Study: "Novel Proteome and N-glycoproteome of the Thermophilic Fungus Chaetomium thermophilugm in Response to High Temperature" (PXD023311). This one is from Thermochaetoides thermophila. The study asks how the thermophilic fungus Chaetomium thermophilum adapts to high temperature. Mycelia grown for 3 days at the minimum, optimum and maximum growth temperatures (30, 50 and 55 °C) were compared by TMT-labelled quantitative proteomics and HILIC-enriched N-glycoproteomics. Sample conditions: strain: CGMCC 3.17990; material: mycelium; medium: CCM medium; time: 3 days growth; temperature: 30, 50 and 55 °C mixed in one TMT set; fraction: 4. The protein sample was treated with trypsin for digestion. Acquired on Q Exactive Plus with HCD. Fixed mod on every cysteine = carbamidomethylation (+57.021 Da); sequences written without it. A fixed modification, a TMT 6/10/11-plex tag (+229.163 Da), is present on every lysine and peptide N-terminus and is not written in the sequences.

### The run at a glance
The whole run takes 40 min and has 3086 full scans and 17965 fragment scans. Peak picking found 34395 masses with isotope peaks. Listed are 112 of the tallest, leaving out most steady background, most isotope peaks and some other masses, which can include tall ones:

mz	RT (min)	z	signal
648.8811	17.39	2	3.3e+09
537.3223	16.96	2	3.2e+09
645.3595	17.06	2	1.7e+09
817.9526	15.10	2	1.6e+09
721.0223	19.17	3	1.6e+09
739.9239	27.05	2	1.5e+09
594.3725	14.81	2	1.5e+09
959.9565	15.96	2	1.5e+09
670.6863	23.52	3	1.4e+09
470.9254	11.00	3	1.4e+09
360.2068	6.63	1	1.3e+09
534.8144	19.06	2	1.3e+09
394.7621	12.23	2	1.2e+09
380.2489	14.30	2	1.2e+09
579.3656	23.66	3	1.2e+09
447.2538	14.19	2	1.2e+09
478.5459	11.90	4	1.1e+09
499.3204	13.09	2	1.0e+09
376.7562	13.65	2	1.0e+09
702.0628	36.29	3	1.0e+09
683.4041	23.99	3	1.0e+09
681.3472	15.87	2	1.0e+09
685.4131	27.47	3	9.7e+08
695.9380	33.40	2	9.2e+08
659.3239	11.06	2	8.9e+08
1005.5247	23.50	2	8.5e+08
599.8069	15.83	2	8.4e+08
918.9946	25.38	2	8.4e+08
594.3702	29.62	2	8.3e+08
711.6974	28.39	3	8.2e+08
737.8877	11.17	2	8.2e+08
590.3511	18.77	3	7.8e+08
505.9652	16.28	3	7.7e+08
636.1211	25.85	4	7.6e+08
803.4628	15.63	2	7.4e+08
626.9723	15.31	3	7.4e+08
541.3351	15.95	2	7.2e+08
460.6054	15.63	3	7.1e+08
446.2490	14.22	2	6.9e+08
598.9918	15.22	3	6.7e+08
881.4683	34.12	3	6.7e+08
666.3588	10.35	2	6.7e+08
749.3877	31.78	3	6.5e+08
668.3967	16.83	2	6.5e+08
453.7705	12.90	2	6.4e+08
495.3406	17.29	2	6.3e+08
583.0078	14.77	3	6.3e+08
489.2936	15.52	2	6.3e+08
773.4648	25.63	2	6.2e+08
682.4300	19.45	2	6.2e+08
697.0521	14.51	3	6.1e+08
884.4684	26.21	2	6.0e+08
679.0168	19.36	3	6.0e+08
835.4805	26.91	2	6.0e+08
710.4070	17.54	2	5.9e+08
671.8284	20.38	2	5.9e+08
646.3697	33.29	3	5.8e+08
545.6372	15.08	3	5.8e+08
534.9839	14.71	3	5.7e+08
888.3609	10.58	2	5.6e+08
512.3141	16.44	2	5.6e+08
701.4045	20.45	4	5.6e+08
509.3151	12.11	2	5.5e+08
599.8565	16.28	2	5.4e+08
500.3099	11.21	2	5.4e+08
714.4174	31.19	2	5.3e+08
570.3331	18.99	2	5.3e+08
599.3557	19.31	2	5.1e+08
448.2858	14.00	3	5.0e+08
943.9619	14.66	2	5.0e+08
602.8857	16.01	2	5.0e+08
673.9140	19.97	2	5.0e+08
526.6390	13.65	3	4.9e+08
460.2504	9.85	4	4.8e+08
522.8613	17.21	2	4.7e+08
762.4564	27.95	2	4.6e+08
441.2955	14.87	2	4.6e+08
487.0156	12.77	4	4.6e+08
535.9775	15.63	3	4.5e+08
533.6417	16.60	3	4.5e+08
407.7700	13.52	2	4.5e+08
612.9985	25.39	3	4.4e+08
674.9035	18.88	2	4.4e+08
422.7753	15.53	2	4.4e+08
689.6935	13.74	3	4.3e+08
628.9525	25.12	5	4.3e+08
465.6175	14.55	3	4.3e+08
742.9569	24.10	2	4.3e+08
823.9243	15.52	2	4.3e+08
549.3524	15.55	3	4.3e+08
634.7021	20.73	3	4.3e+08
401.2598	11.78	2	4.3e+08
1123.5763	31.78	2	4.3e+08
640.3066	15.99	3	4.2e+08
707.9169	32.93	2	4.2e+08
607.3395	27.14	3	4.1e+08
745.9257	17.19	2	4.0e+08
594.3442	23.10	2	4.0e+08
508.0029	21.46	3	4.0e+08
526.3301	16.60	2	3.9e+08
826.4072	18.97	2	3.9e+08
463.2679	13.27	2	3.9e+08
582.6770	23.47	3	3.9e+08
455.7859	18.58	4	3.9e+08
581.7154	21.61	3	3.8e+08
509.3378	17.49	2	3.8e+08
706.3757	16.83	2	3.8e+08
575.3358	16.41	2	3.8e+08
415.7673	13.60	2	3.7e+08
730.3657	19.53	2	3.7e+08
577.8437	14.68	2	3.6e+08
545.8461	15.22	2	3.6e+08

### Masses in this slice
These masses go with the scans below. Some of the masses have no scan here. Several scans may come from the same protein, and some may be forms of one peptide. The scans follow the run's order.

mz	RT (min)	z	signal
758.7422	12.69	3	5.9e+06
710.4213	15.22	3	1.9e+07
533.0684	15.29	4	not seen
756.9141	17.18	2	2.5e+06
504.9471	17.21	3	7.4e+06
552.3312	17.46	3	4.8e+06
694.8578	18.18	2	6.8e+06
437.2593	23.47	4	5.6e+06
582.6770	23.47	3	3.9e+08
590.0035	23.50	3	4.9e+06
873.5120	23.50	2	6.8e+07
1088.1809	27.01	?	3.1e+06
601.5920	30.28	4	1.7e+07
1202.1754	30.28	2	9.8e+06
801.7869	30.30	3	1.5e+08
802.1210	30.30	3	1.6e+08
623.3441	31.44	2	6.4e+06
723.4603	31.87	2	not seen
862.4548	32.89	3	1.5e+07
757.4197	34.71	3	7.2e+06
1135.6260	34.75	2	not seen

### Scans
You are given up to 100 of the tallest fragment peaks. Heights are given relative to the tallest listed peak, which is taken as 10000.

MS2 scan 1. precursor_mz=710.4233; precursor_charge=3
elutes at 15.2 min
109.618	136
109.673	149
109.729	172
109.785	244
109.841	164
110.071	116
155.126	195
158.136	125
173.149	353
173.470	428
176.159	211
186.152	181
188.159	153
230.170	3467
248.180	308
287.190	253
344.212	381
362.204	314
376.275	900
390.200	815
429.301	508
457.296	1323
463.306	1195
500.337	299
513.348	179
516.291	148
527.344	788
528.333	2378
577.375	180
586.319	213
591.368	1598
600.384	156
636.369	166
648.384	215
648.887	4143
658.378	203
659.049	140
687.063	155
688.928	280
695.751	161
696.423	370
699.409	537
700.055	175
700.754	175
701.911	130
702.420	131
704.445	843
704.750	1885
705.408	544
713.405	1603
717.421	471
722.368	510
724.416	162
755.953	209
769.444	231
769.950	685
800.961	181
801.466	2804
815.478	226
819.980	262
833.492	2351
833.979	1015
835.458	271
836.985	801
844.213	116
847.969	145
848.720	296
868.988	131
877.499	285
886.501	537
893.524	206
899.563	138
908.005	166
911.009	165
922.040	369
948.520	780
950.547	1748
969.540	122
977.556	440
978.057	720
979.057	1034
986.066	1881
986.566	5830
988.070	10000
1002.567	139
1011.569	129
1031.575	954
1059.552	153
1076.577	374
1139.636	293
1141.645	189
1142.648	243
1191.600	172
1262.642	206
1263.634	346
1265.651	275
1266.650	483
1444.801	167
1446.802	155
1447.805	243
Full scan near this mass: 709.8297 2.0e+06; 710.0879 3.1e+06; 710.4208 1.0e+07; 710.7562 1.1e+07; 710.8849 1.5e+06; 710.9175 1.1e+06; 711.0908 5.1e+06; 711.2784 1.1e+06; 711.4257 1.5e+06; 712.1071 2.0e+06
Candidates:
1. GGLAPAKQDELQSK, probability 0.99
From: protein disulfide-isomerase (CTHT_0065740, G0SGB6, Chaetomium thermophilum)
Fragment ions: cleaved tag = 230.170, b1+ = 287.190, b2+ = 344.212, y1+ = 376.275, a3+ = 429.301, b3+ = 457.296, y2+ = 463.306, a4+ = 500.337, b7++ = 527.344, b4+ = 528.333, y3+ = 591.368, b9++ = 648.887, b6+ = 696.423, y4+ = 704.445, precursor-NH3+++ = 704.750, b10++ = 713.405, y8++ = 717.421, internal PAKQD = 769.444, b11++ = 769.950, y10++ = 801.466, y5-H2O+ = 815.478, y5+ = 833.492, b12++ = 833.979, y11++ = 836.985, b13-NH3++ = 868.988, b13++ = 877.499, y12++ = 893.524, y13++ = 922.040, y6+ = 948.520, y7-NH3+ = 1059.552, y7+ = 1076.577

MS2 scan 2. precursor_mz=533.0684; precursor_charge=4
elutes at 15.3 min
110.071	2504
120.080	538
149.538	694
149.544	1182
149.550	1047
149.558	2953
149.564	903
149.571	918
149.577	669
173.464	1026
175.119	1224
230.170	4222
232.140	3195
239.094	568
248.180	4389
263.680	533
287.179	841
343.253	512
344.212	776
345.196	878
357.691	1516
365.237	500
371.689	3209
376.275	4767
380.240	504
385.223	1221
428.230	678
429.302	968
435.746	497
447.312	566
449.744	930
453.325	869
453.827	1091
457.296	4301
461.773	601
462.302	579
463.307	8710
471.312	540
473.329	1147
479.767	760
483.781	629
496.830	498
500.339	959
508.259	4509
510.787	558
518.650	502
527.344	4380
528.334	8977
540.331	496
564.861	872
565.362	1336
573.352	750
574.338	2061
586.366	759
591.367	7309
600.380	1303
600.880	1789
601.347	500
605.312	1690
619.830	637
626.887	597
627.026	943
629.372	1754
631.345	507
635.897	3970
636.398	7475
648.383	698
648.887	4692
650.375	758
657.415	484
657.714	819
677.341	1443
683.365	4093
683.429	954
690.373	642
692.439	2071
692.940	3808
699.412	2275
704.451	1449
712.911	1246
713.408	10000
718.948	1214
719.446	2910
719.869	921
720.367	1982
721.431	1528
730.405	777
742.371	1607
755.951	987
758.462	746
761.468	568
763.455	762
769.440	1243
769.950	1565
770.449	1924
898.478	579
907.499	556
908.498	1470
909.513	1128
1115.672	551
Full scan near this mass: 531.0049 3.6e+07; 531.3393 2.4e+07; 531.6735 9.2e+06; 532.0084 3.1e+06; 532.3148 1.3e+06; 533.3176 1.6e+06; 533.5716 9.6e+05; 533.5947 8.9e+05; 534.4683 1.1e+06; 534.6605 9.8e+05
Same neutral mass as scan 1, at another charge and at about the same time. Shared peaks include that scan's b7++, b9++, b10++, b11++, y1+, y2+, y3+ and y4+.
Candidates:
1. GGLAPAKQDELQSK, probability 0.99
From: protein disulfide-isomerase (CTHT_0065740, G0SGB6, Chaetomium thermophilum)
Fragment ions: cleaved tag = 230.170, y3-H2O++ = 287.179, b2+ = 344.212, y1+ = 376.275, a3+ = 429.302, b3+ = 457.296, y2+ = 463.307, a4+ = 500.339, b7++ = 527.344, b4+ = 528.334, y3-H2O+ = 573.352, y3-NH3+ = 574.338, y3+ = 591.367, internal KQD = 601.347, b9++ = 648.887, y4+ = 704.451, b10++ = 713.408, internal PAKQD = 769.440, b11++ = 769.950, b11++ iso1 = 770.449, internal PAKQDE = 898.478

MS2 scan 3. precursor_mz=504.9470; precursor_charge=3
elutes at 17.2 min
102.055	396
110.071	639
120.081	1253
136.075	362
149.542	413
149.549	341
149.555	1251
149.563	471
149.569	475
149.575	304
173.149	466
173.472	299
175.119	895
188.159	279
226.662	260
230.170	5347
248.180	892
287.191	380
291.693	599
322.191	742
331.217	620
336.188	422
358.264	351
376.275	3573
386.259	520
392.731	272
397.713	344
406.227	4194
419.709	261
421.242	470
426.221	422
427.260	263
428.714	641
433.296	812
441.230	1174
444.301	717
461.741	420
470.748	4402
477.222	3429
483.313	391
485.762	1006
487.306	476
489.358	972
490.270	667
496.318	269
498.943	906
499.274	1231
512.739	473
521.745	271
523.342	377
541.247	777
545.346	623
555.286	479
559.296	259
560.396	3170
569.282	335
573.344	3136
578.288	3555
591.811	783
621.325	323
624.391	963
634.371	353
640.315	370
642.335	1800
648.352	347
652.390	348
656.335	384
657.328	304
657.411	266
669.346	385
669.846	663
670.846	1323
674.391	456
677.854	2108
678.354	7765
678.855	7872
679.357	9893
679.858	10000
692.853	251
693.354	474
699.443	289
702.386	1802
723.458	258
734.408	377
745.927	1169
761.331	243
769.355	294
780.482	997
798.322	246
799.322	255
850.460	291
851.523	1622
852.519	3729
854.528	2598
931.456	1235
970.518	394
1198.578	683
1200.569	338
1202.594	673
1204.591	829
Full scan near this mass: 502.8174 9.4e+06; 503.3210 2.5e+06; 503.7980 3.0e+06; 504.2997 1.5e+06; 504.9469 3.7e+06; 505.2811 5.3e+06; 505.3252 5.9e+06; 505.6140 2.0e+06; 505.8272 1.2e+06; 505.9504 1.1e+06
Candidates:
1. TLEENDALK, carrying a sodium ion in place of a proton (+21.982 Da) at an undetermined site, probability 0.90
From: ATP synthase subunit alpha (CTHT_0073120, G0SHR7, Chaetomium thermophilum)
Fragment ions: imm(E) = 102.055, cleaved tag = 230.170, b1+ = 331.217, y1-H2O+ = 358.264, y1+ = 376.275, y5-NH3++ = 397.713, y5++ = 406.227, b2+ = 444.301, y6-H2O++ = 461.741, y6++ = 470.748, y2+ = 489.358, precursor-H2O+++ = 498.943, precursor-NH3+++ = 499.274, a3+ = 545.346, y3+ = 560.396, b3+ = 573.344, y8++ = 591.811, a4+ = 674.391, b4+ = 702.386

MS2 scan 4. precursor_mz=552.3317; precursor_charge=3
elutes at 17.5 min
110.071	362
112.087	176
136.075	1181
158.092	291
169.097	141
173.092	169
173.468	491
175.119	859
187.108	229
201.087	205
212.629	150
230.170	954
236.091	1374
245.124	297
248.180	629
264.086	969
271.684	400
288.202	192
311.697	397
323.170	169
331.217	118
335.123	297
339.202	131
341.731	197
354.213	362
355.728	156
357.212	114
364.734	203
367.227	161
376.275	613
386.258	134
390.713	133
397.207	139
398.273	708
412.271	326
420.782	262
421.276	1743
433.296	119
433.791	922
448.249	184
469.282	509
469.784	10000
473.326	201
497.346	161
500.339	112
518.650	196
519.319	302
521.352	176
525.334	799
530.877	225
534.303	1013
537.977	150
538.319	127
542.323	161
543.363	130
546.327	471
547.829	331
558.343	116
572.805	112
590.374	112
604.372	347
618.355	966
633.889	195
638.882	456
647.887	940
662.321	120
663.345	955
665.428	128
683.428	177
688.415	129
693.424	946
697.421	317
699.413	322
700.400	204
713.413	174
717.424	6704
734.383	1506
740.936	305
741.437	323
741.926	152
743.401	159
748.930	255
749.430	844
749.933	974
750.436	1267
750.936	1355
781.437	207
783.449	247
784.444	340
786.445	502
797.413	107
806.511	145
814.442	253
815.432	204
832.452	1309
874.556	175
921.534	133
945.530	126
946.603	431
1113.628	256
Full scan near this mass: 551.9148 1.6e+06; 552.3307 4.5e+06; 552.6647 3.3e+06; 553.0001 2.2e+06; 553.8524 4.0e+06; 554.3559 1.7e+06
Candidates:
1. GVRPAIN(deam)VGLSVSR, probability 0.99
From: ATP synthase subunit alpha (CTHT_0073120, G0SHR7, Chaetomium thermophilum)
Fragment ions: imm(R-NH3) = 112.087, y1-NH3+ = 158.092, internal PA = 169.097, y1+ = 175.119, internal SV = 187.108, cleaved tag = 230.170, y2-NH3+ = 245.124, b3++ = 271.684, b4-NH3++ = 311.697, b5++ = 355.728, internal VGLS = 357.212, b2+ = 386.258, internal PAIN(deam) = 397.207, b6++ = 412.271, y4+ = 448.249, b7++ = 469.784, b8++ = 519.319, b3-NH3+ = 525.334, precursor-H2O+++ = 546.327, b9++ = 547.829, b10++ = 604.372, y6+ = 618.355, b11-H2O++ = 638.882, b11++ = 647.887, b12-H2O++ = 688.415, b5-NH3+ = 693.424, b12++ = 697.421, y7-H2O+ = 699.413, y7-NH3+ = 700.400, y7+ = 717.424, b13++ = 740.936, b13++ iso1 = 741.437, b6-NH3+ = 806.511, y8-H2O+ = 814.442, y8-NH3+ = 815.432, y8+ = 832.452, b7-NH3+ = 921.534, y9+ = 945.530, y11+ = 1113.628

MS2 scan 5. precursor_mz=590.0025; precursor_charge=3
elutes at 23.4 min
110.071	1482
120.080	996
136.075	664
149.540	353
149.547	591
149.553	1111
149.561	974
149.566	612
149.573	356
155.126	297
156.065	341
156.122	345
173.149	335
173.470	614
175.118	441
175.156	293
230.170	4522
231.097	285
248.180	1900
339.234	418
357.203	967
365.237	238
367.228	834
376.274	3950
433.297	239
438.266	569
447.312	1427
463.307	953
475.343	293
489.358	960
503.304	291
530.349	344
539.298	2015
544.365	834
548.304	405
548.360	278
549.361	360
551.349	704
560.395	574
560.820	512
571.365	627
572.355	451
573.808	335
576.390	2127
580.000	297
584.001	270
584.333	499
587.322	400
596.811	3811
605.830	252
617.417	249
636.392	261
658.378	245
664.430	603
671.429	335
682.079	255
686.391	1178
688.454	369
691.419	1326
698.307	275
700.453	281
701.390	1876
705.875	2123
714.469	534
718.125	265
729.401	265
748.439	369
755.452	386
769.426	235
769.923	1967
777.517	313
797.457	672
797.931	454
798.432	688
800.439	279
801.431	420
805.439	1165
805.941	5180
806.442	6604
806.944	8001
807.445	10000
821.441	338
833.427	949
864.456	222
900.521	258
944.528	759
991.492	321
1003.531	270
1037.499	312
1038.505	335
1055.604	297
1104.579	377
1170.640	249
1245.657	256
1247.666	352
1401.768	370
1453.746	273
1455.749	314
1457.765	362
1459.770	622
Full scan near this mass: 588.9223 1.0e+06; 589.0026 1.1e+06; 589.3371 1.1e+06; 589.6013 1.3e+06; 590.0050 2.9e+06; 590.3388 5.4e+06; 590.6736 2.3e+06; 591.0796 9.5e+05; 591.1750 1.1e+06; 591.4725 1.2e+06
Candidates:
1. HALIIYDDLSK with a sodium ion in place of a proton (+21.982 Da); the site is not settled, probability 0.90
From: ATP synthase subunit alpha (CTHT_0073120, G0SHR7, Chaetomium thermophilum)
Fragment ions: imm(H) = 110.071, imm(Y) = 136.075, cleaved tag = 230.170, a1+ = 339.234, y4++ = 357.203, b1+ = 367.228, y1+ = 376.274, b2+ = 438.266, y2+ = 463.307, b3+ = 551.349, y3+ = 576.390, precursor-H2O+++ = 584.001, precursor-NH3+++ = 584.333, b8++ = 596.811, b4+ = 664.430, y10++ = 701.390, b5+ = 777.517, y6+ = 991.492, b7+ = 1055.604, y7+ = 1104.579, y10+ = 1401.768

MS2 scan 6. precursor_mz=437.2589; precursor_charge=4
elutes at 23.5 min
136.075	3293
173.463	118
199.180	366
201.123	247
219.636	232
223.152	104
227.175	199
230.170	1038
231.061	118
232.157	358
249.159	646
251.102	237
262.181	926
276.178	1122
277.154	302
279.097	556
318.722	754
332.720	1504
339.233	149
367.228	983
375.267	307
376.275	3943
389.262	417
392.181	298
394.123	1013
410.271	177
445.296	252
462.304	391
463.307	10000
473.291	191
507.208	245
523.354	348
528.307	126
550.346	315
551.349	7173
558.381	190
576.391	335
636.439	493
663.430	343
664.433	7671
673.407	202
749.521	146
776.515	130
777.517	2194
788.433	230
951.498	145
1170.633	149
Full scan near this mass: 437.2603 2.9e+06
Compared with scan 5, the neutral mass is about 21.98 Da lighter. The peaks in common include scan 5's b1+, b3+, b4+, b5+, y1+, y2+ and y3+.
Candidates:
1. HALIIYDDLSK, probability 0.99
From: ATP synthase subunit alpha (CTHT_0073120, G0SHR7, Chaetomium thermophilum)
Fragment ions: imm(Y) = 136.075, internal LI-CO = 199.180, internal LS = 201.123, b2++ = 219.636, y2-H2O++ = 223.152, internal LI = 227.175, cleaved tag = 230.170, internal DD = 231.061, y2++ = 232.157, internal IY-CO = 249.159, internal YD-CO = 251.102, b3++ = 276.178, internal IY = 277.154, internal YD = 279.097, b4++ = 332.720, a1+ = 339.233, b1+ = 367.228, y1+ = 376.275, b5++ = 389.262, internal IYD = 392.181, internal YDD = 394.123, a2+ = 410.271, y2-H2O+ = 445.296, y2+ = 463.307, internal IYDD = 507.208, a3+ = 523.354, b7++ = 528.307, b3+ = 551.349, y3-H2O+ = 558.381, y3+ = 576.391, a4+ = 636.439, b4+ = 664.433, y4-H2O+ = 673.407, a5+ = 749.521, b5+ = 777.517, y5-H2O+ = 788.433, y6-H2O+ = 951.498, b8+ = 1170.633

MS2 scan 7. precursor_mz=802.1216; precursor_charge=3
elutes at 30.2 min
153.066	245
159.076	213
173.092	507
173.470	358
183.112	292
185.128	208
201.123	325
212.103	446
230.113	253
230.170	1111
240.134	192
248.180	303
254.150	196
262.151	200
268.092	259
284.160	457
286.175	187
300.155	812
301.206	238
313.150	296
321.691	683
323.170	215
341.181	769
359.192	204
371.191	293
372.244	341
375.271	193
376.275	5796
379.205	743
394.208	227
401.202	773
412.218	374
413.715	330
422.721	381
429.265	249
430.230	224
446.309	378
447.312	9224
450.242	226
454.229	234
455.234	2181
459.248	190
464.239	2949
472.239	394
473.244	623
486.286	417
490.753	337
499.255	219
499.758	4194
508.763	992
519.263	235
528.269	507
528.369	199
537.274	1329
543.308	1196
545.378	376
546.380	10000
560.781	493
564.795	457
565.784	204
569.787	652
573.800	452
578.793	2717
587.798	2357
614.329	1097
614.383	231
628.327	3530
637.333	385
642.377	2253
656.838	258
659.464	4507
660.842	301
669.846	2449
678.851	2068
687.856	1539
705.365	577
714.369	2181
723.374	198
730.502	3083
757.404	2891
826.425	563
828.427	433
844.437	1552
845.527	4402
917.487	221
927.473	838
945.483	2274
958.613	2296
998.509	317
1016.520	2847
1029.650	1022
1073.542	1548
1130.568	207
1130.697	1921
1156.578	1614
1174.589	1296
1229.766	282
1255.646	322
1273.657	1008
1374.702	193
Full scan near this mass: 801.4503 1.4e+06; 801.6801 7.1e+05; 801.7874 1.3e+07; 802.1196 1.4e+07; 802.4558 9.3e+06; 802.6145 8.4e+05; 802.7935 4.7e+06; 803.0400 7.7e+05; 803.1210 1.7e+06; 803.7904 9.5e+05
Candidates:
1. AAGGGVDSTAGTVTALDAIVAK with an M+1 precursor, probability 0.99
From: protein disulfide-isomerase (CTHT_0065740, G0SGB6, Chaetomium thermophilum)
Fragment ions: internal GT = 159.076, internal TA = 173.092, internal TV-H2O = 183.112, internal AL = 185.128, internal TV = 201.123, internal TAG-H2O = 212.103, internal TAG = 230.113, cleaved tag = 230.170, internal TAL = 286.175, internal ALD = 300.155, b1+ = 301.206, internal GTVT = 359.192, internal ALDA = 371.191, b2+ = 372.244, y1+ = 376.275, internal TALD = 401.202, b3+ = 429.265, y2+ = 447.312, b4+ = 486.286, y3-H2O+ = 528.369, b5+ = 543.308, y3+ = 546.380, a6+ = 614.383, b6+ = 642.377, y4+ = 659.464, y5+ = 730.502, b7+ = 757.404, b8-H2O+ = 826.425, b8+ = 844.437, y6+ = 845.527, a9+ = 917.487, b9-H2O+ = 927.473, b9+ = 945.483, y7+ = 958.613, b10-H2O+ = 998.509, b10+ = 1016.520, y8+ = 1029.650, b11+ = 1073.542, y9+ = 1130.697, b12-H2O+ = 1156.578, b12+ = 1174.589, y10+ = 1229.766, b13-H2O+ = 1255.646, b13+ = 1273.657, b14+ = 1374.702

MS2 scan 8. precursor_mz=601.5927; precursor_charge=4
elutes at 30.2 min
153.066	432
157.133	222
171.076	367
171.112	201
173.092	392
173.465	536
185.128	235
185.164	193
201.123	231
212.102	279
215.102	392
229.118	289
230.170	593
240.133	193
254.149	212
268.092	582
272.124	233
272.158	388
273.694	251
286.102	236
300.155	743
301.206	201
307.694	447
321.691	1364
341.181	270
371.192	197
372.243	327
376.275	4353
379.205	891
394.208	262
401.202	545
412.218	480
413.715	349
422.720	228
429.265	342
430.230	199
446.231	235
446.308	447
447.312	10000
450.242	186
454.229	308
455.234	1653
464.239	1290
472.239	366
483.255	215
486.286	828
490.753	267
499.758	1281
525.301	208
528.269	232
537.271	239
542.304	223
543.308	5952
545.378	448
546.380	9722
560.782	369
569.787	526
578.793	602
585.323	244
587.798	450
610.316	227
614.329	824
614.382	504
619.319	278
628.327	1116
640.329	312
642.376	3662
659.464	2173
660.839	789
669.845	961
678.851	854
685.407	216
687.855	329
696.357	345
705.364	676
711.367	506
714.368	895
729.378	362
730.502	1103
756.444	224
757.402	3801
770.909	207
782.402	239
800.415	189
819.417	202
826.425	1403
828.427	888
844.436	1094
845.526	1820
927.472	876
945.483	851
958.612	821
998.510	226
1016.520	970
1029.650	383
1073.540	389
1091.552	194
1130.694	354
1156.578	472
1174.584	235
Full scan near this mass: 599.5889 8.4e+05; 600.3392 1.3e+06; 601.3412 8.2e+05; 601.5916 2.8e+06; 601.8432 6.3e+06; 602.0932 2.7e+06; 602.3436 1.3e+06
Candidates:
1. AAGGGVDSTAGTVTALDAIVAK, probability 0.99
From: protein disulfide-isomerase (CTHT_0065740, G0SGB6, Chaetomium thermophilum)
Fragment ions: internal AL-CO = 157.133, internal VA = 171.112, internal TA = 173.092, internal AL = 185.128, internal TV = 201.123, internal VD = 215.102, internal LD = 229.118, cleaved tag = 230.170, internal VTA-H2O = 254.149, internal GVD = 272.124, internal VTA = 272.158, y3++ = 273.694, internal ALD = 300.155, b1+ = 301.206, internal ALDA = 371.192, b2+ = 372.243, y1+ = 376.275, internal TALD = 401.202, b3+ = 429.265, y2+ = 447.312, b4+ = 486.286, b5-H2O+ = 525.301, b5+ = 543.308, y3+ = 546.380, a6+ = 614.382, b6+ = 642.376, y4+ = 659.464, y5+ = 730.502, b7+ = 757.402, b8-H2O+ = 826.425, b8+ = 844.436, y6+ = 845.526, b9-H2O+ = 927.472, b9+ = 945.483, y7+ = 958.612, b10-H2O+ = 998.510, b10+ = 1016.520, y8+ = 1029.650, b11+ = 1073.540, y9+ = 1130.694, b12-H2O+ = 1156.578, b12+ = 1174.584

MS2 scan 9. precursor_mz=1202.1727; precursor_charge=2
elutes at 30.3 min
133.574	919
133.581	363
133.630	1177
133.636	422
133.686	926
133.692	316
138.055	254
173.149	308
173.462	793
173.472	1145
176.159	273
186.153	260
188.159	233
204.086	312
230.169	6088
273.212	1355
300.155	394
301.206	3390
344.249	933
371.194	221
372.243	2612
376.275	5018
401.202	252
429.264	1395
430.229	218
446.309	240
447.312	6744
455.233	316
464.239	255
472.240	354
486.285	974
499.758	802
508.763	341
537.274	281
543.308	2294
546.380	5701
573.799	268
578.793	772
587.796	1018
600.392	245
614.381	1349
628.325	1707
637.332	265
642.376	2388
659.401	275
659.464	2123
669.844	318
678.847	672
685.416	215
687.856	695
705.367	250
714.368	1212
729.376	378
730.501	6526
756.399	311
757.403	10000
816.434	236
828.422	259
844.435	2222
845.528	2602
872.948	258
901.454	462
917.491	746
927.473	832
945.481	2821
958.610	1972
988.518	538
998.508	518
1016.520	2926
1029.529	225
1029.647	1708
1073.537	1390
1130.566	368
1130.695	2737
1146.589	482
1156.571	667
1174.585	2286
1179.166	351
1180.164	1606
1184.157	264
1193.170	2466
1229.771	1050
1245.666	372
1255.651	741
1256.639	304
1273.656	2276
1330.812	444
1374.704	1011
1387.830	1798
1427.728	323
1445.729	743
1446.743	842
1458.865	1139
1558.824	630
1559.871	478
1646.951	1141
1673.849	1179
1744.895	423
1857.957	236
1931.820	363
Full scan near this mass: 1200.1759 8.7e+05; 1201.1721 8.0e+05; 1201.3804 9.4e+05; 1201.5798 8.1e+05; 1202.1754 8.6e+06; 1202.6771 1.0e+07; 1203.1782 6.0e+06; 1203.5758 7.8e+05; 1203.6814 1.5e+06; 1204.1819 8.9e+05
The same neutral mass as scan 8, at another charge and at about the same time. Shared peaks include scan 8's y2+, y3+, y4+, y5+, y6+, y7+, y8+ and y9+.
Candidates:
1. AAGGGVDSTAGTVTALDAIVAK, probability 0.99
From: protein disulfide-isomerase (CTHT_0065740, G0SGB6, Chaetomium thermophilum)
Fragment ions: cleaved tag = 230.169, a1+ = 273.212, internal ALD = 300.155, b1+ = 301.206, a2+ = 344.249, internal ALDA = 371.194, b2+ = 372.243, y1+ = 376.275, internal TALD = 401.202, b3+ = 429.264, y2+ = 447.312, b4+ = 486.285, b5+ = 543.308, y3+ = 546.380, a6+ = 614.381, b6+ = 642.376, y4+ = 659.464, y12-H2O++ = 685.416, y5+ = 730.501, b7+ = 757.403, a8+ = 816.434, b8+ = 844.435, y6+ = 845.528, a9+ = 917.491, b9-H2O+ = 927.473, b9+ = 945.481, y7+ = 958.610, a10+ = 988.518, b10-H2O+ = 998.508, b10+ = 1016.520, y8+ = 1029.647, b11+ = 1073.537, y9+ = 1130.695, a12+ = 1146.589, b12-H2O+ = 1156.571, b12+ = 1174.585, precursor-H2O++ = 1193.170, y10+ = 1229.771, a13+ = 1245.666, b13-H2O+ = 1255.651, b13+ = 1273.656, y11+ = 1330.812, b14+ = 1374.704, y12+ = 1387.830, b15-H2O+ = 1427.728, b15+ = 1445.729, b15+ iso1 = 1446.743, y13+ = 1458.865, b16+ = 1558.824, y15+ = 1646.951, b17+ = 1673.849, b18+ = 1744.895, b19+ = 1857.957

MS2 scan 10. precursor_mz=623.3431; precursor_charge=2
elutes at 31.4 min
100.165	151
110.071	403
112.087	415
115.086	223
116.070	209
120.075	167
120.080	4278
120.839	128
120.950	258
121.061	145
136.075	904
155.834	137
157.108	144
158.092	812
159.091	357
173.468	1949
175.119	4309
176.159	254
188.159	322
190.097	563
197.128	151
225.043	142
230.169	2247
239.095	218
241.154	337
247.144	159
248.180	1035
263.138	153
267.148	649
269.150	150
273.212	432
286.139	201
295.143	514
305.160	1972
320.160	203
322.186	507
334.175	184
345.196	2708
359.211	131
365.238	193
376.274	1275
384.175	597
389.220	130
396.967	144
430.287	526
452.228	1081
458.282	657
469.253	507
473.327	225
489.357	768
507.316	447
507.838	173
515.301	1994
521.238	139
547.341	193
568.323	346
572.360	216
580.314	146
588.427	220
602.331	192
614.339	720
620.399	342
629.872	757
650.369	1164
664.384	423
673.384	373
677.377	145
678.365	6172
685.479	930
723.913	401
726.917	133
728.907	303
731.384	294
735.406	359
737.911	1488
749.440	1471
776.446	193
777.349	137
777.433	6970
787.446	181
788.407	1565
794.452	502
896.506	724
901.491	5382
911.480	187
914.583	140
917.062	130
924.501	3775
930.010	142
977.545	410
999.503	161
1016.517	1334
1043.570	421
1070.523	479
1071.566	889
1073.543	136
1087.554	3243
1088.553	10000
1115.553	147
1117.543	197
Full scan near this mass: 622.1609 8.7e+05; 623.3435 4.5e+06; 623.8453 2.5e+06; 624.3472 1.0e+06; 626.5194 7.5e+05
Candidates:
1. DLGYVFFR, probability 0.99
From: Enoyl reductase (ER) domain-containing protein (CTHT_0017840, G0S2N2, Chaetomium thermophilum)
Fragment ions: imm(R-NH3) = 112.087, imm(F) = 120.080, imm(Y) = 136.075, y1-H2O+ = 157.108, y1-NH3+ = 158.092, y1+ = 175.119, cleaved tag = 230.169, internal VF = 247.144, internal YV = 263.138, internal FF-CO = 267.148, internal FF = 295.143, y2-NH3+ = 305.160, internal GYV = 320.160, y2+ = 322.186, internal LGY = 334.175, b1+ = 345.196, a2+ = 430.287, y3-NH3+ = 452.228, b2+ = 458.282, y3+ = 469.253, b3+ = 515.301, y4+ = 568.323, precursor-H2O++ = 614.339, a4+ = 650.369, b4+ = 678.365, y5+ = 731.384, a5+ = 749.440, b5+ = 777.433, y6+ = 788.407, a6+ = 896.506, y7+ = 901.491, b6+ = 924.501, a7+ = 1043.570, b7+ = 1071.566

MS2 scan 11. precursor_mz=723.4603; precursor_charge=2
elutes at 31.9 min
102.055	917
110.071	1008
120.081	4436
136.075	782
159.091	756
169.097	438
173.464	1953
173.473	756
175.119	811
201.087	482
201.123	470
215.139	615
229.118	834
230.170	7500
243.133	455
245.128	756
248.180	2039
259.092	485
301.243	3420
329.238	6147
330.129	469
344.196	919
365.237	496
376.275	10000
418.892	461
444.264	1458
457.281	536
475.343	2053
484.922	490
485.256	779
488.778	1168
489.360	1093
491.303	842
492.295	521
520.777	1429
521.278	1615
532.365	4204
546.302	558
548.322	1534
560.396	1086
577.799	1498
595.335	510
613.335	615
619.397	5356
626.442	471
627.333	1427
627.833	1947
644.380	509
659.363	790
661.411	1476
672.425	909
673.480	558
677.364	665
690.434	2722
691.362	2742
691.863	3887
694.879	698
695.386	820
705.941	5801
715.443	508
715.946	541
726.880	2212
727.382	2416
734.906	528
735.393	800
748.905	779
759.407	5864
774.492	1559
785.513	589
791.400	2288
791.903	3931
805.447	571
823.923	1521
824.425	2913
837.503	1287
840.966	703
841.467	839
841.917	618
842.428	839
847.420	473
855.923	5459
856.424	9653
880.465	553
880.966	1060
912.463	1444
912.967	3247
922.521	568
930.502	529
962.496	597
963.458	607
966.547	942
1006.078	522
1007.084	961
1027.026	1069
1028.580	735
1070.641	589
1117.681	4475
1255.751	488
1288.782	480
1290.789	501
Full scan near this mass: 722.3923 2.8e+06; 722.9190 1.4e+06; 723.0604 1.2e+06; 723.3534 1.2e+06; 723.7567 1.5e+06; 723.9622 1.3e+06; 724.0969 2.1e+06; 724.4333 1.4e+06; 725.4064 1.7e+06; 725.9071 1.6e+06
Candidates:
1. VPFVILGN(deam)K, probability 0.99
From: Small COPII coat GTPase SAR1 (CTHT_0024190, G0S5B2, Chaetomium thermophilum)
Fragment ions: imm(F) = 120.081, cleaved tag = 230.170, a1+ = 301.243, b1+ = 329.238, internal PFV = 344.196, y1+ = 376.275, internal PFVI = 457.281, y2+ = 491.303, y3+ = 548.322, y4-NH3+ = 644.380, y4+ = 661.411, b4+ = 672.425, y5+ = 774.492, b5+ = 785.513, b8+ = 1070.641, y8+ = 1117.681

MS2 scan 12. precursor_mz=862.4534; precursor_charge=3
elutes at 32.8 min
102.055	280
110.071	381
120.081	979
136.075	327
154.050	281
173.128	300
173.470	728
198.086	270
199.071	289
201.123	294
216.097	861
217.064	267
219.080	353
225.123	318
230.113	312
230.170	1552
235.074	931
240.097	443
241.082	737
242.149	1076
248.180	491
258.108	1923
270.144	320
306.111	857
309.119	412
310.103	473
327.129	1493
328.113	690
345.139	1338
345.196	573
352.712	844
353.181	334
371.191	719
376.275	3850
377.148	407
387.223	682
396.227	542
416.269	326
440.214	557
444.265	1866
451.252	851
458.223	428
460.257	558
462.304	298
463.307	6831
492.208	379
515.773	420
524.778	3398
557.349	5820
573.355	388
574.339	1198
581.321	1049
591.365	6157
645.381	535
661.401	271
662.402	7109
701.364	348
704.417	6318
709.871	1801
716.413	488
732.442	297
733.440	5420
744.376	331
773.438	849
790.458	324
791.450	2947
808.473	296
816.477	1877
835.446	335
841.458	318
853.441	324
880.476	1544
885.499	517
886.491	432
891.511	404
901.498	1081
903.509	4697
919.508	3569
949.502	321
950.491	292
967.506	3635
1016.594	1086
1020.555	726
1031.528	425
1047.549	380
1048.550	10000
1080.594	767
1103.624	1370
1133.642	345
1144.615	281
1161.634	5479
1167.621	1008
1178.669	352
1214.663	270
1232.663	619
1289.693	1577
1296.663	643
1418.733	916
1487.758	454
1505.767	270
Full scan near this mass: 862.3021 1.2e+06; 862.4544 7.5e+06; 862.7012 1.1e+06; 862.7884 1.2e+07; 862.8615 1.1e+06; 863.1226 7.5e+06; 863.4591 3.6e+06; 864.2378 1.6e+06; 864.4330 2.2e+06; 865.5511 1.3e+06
Candidates:
1. DVIFSQELQESLSM(ox)AAQSK, probability 0.99
From: Prohibitin-like protein (CTHT_0006590, G0RYG3, Chaetomium thermophilum)
Fragment ions: imm(E) = 102.055, imm(F) = 120.081, internal SL-CO = 173.128, internal SQ-H2O = 198.086, internal SL = 201.123, internal SQ = 216.097, internal SM(ox)-H2O = 217.064, internal M(ox)A = 219.080, internal QE-CO = 230.113, cleaved tag = 230.170, internal SM(ox) = 235.074, internal QE-H2O = 240.097, internal LQ = 242.149, internal QE = 258.108, internal SM(ox)A = 306.111, internal SQE-H2O = 327.129, internal SQE = 345.139, b1+ = 345.196, internal QEL-H2O = 353.181, internal QEL = 371.191, y1+ = 376.275, internal SM(ox)AA = 377.148, a2+ = 416.269, b2+ = 444.265, internal SQEL = 458.223, y2+ = 463.307, internal FSQE = 492.208, b3+ = 557.349, y3-H2O+ = 573.355, y3-NH3+ = 574.339, y3+ = 591.365, y4-NH3+ = 645.381, y4+ = 662.402, b4+ = 704.417, y5-NH3+ = 716.413, y5+ = 733.440, b5-H2O+ = 773.438, b5+ = 791.450, y6-CH4SO+ = 816.477, y6+ = 880.476, a6+ = 891.511, b6-H2O+ = 901.498, y7-CH4SO+ = 903.509, b6+ = 919.508, y7-H2O+ = 949.502, y7+ = 967.506, y8-CH4SO+ = 1016.594, a7+ = 1020.555, b7-NH3+ = 1031.528, b7+ = 1048.550, y8+ = 1080.594, y9-CH4SO+ = 1103.624, a8+ = 1133.642, b8-NH3+ = 1144.615, b8+ = 1161.634, y9+ = 1167.621, y10-CH4SO+ = 1232.663, b9+ = 1289.693, y10+ = 1296.663, b10+ = 1418.733, b11-H2O+ = 1487.758, b11+ = 1505.767

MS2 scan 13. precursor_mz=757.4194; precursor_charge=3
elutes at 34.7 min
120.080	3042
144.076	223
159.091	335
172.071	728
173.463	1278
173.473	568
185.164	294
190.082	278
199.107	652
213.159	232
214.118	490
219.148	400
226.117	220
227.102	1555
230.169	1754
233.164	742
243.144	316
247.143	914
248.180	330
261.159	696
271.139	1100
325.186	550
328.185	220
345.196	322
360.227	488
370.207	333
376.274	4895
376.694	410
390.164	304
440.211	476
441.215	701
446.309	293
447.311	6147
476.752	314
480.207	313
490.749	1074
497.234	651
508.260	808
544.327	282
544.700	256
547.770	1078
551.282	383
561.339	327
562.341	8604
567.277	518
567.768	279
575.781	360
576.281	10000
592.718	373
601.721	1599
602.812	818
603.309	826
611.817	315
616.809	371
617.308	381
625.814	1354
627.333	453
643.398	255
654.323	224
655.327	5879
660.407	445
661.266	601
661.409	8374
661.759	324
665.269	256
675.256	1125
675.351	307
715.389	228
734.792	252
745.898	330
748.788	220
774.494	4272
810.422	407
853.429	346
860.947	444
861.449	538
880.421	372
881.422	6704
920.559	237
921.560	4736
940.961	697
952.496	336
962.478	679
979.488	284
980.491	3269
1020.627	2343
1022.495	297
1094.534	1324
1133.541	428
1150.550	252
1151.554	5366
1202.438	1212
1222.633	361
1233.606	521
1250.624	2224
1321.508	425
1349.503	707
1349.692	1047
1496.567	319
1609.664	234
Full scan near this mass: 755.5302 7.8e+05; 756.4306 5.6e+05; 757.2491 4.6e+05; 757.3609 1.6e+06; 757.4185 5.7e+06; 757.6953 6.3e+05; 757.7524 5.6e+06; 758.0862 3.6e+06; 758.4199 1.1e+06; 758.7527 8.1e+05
Candidates:
1. DYFPEVNGVVFLVDAK, probability 0.99
From: Small COPII coat GTPase SAR1 (CTHT_0024190, G0S5B2, Chaetomium thermophilum)
Fragment ions: imm(F) = 120.080, internal NG-CO = 144.076, internal NG = 172.071, internal LV-CO = 185.164, internal PE-CO = 199.107, internal LV = 213.159, internal VN = 214.118, internal VF-CO = 219.148, internal PE = 227.102, cleaved tag = 230.169, internal FL-CO = 233.164, internal VF = 247.143, internal FL = 261.159, internal VNG = 271.139, internal LVD = 328.185, b1+ = 345.196, internal VFL = 360.227, internal VNGV = 370.207, y1+ = 376.274, internal PEVN = 440.211, y2+ = 447.311, internal PEVNG = 497.234, b2+ = 508.260, y3-H2O+ = 544.327, y3+ = 562.341, a3+ = 627.333, y4-H2O+ = 643.398, b3+ = 655.327, y4+ = 661.409, y5+ = 774.494, a5+ = 853.429, b5+ = 881.422, y6+ = 921.560, a6+ = 952.496, b6-H2O+ = 962.478, b6+ = 980.491, y7+ = 1020.627, b7+ = 1094.534, b8-H2O+ = 1133.541, b8+ = 1151.554, a9+ = 1222.633, b9-NH3+ = 1233.606, b9+ = 1250.624, b10+ = 1349.692

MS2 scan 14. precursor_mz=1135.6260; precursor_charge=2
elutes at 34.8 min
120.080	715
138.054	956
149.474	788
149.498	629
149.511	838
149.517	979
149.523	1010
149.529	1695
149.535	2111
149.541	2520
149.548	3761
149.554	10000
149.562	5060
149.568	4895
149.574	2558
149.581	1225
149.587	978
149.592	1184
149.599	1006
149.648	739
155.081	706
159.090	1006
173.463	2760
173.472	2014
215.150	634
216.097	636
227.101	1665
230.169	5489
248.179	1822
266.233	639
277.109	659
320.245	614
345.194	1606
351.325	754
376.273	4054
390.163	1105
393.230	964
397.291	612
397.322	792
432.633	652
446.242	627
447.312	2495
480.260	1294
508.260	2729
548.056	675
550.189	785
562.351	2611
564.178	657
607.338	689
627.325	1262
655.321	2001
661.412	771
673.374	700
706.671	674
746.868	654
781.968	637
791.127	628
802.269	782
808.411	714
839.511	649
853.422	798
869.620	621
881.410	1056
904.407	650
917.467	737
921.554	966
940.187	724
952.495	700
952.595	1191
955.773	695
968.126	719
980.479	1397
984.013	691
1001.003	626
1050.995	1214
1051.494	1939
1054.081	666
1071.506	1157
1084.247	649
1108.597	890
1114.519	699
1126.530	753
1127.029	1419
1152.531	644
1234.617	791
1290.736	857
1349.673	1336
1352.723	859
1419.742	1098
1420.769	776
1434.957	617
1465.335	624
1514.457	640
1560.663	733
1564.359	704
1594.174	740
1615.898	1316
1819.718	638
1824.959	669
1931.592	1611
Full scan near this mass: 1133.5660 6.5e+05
The same neutral mass as scan 13, at another charge and at about the same time. The peaks in common include that scan's b5+, b6+, b10+, y1+, y2+, y3+, y4+ and y6+.
Candidates:
1. DYFPEVNGVVFLVDAK, probability 0.99
From: Small COPII coat GTPase SAR1 (CTHT_0024190, G0S5B2, Chaetomium thermophilum)
Fragment ions: imm(F) = 120.080, cleaved tag = 230.169, b1+ = 345.194, y1+ = 376.273, y2+ = 447.312, a2+ = 480.260, b2+ = 508.260, y3+ = 562.351, a3+ = 627.325, b3+ = 655.321, y4+ = 661.412, a5+ = 853.422, b5+ = 881.410, y6+ = 921.554, a6+ = 952.495, b6+ = 980.479, y10+ = 1290.736, b10+ = 1349.673, y13+ = 1615.898

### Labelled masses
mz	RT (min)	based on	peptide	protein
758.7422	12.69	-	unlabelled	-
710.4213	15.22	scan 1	GGLAPAKQDELQSK	protein disulfide-isomerase (G0SGB6)
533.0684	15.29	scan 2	GGLAPAKQDELQSK	protein disulfide-isomerase (G0SGB6)
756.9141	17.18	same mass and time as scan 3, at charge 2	TLEENDALK + a sodium ion in place of a proton (+21.982 Da) (site open)	ATP synthase subunit alpha (G0SHR7)
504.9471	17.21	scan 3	TLEENDALK with a sodium ion in place of a proton (+21.982 Da); the site is not settled	ATP synthase subunit alpha (G0SHR7)
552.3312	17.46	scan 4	GVRPAIN(deam)VGLSVSR	ATP synthase subunit alpha (G0SHR7)
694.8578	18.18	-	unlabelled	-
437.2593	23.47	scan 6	HALIIYDDLSK	ATP synthase subunit alpha (G0SHR7)
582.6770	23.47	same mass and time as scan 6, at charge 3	HALIIYDDLSK	ATP synthase subunit alpha (G0SHR7)
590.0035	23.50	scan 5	HALIIYDDLSK + a sodium ion in place of a proton (+21.982 Da) (site open)	ATP synthase subunit alpha (G0SHR7)
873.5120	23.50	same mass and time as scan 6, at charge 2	HALIIYDDLSK	ATP synthase subunit alpha (G0SHR7)
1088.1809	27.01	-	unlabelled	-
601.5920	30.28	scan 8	AAGGGVDSTAGTVTALDAIVAK	protein disulfide-isomerase (G0SGB6)
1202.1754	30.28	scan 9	AAGGGVDSTAGTVTALDAIVAK	protein disulfide-isomerase (G0SGB6)
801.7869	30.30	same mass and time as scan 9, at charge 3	AAGGGVDSTAGTVTALDAIVAK	protein disulfide-isomerase (G0SGB6)
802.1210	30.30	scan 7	AAGGGVDSTAGTVTALDAIVAK with an M+1 precursor	protein disulfide-isomerase (G0SGB6)
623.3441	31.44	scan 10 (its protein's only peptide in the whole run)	DLGYVFFR	Enoyl reductase (ER) domain-containing protein (G0S2N2) (rests on one peptide)
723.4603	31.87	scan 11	VPFVILGN(deam)K	Small COPII coat GTPase SAR1 (G0S5B2)
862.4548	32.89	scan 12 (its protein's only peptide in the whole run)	DVIFSQELQESLSM(ox)AAQSK	Prohibitin-like protein (G0RYG3) (rests on one peptide)
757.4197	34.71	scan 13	DYFPEVNGVVFLVDAK	Small COPII coat GTPase SAR1 (G0S5B2)
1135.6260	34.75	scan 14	DYFPEVNGVVFLVDAK	Small COPII coat GTPase SAR1 (G0S5B2)

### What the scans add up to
- Scans 1, 2, 7, 8 and 9: 2 peptides of protein disulfide-isomerase (CTHT_0065740, G0SGB6, Chaetomium thermophilum). These scans cover residues 255-276 and 338-351 of its 372 residues.
- Scans 3, 4, 5 and 6: 3 peptides of ATP synthase subunit alpha (CTHT_0073120, G0SHR7, Chaetomium thermophilum). These scans cover residues 260-268, 304-314 and 401-414 of its 552 residues.
- Scans 11, 13 and 14: 2 peptides of Small COPII coat GTPase SAR1 (CTHT_0024190, G0S5B2, Chaetomium thermophilum). These scans cover residues 83-98 and 122-130 of its 852 residues.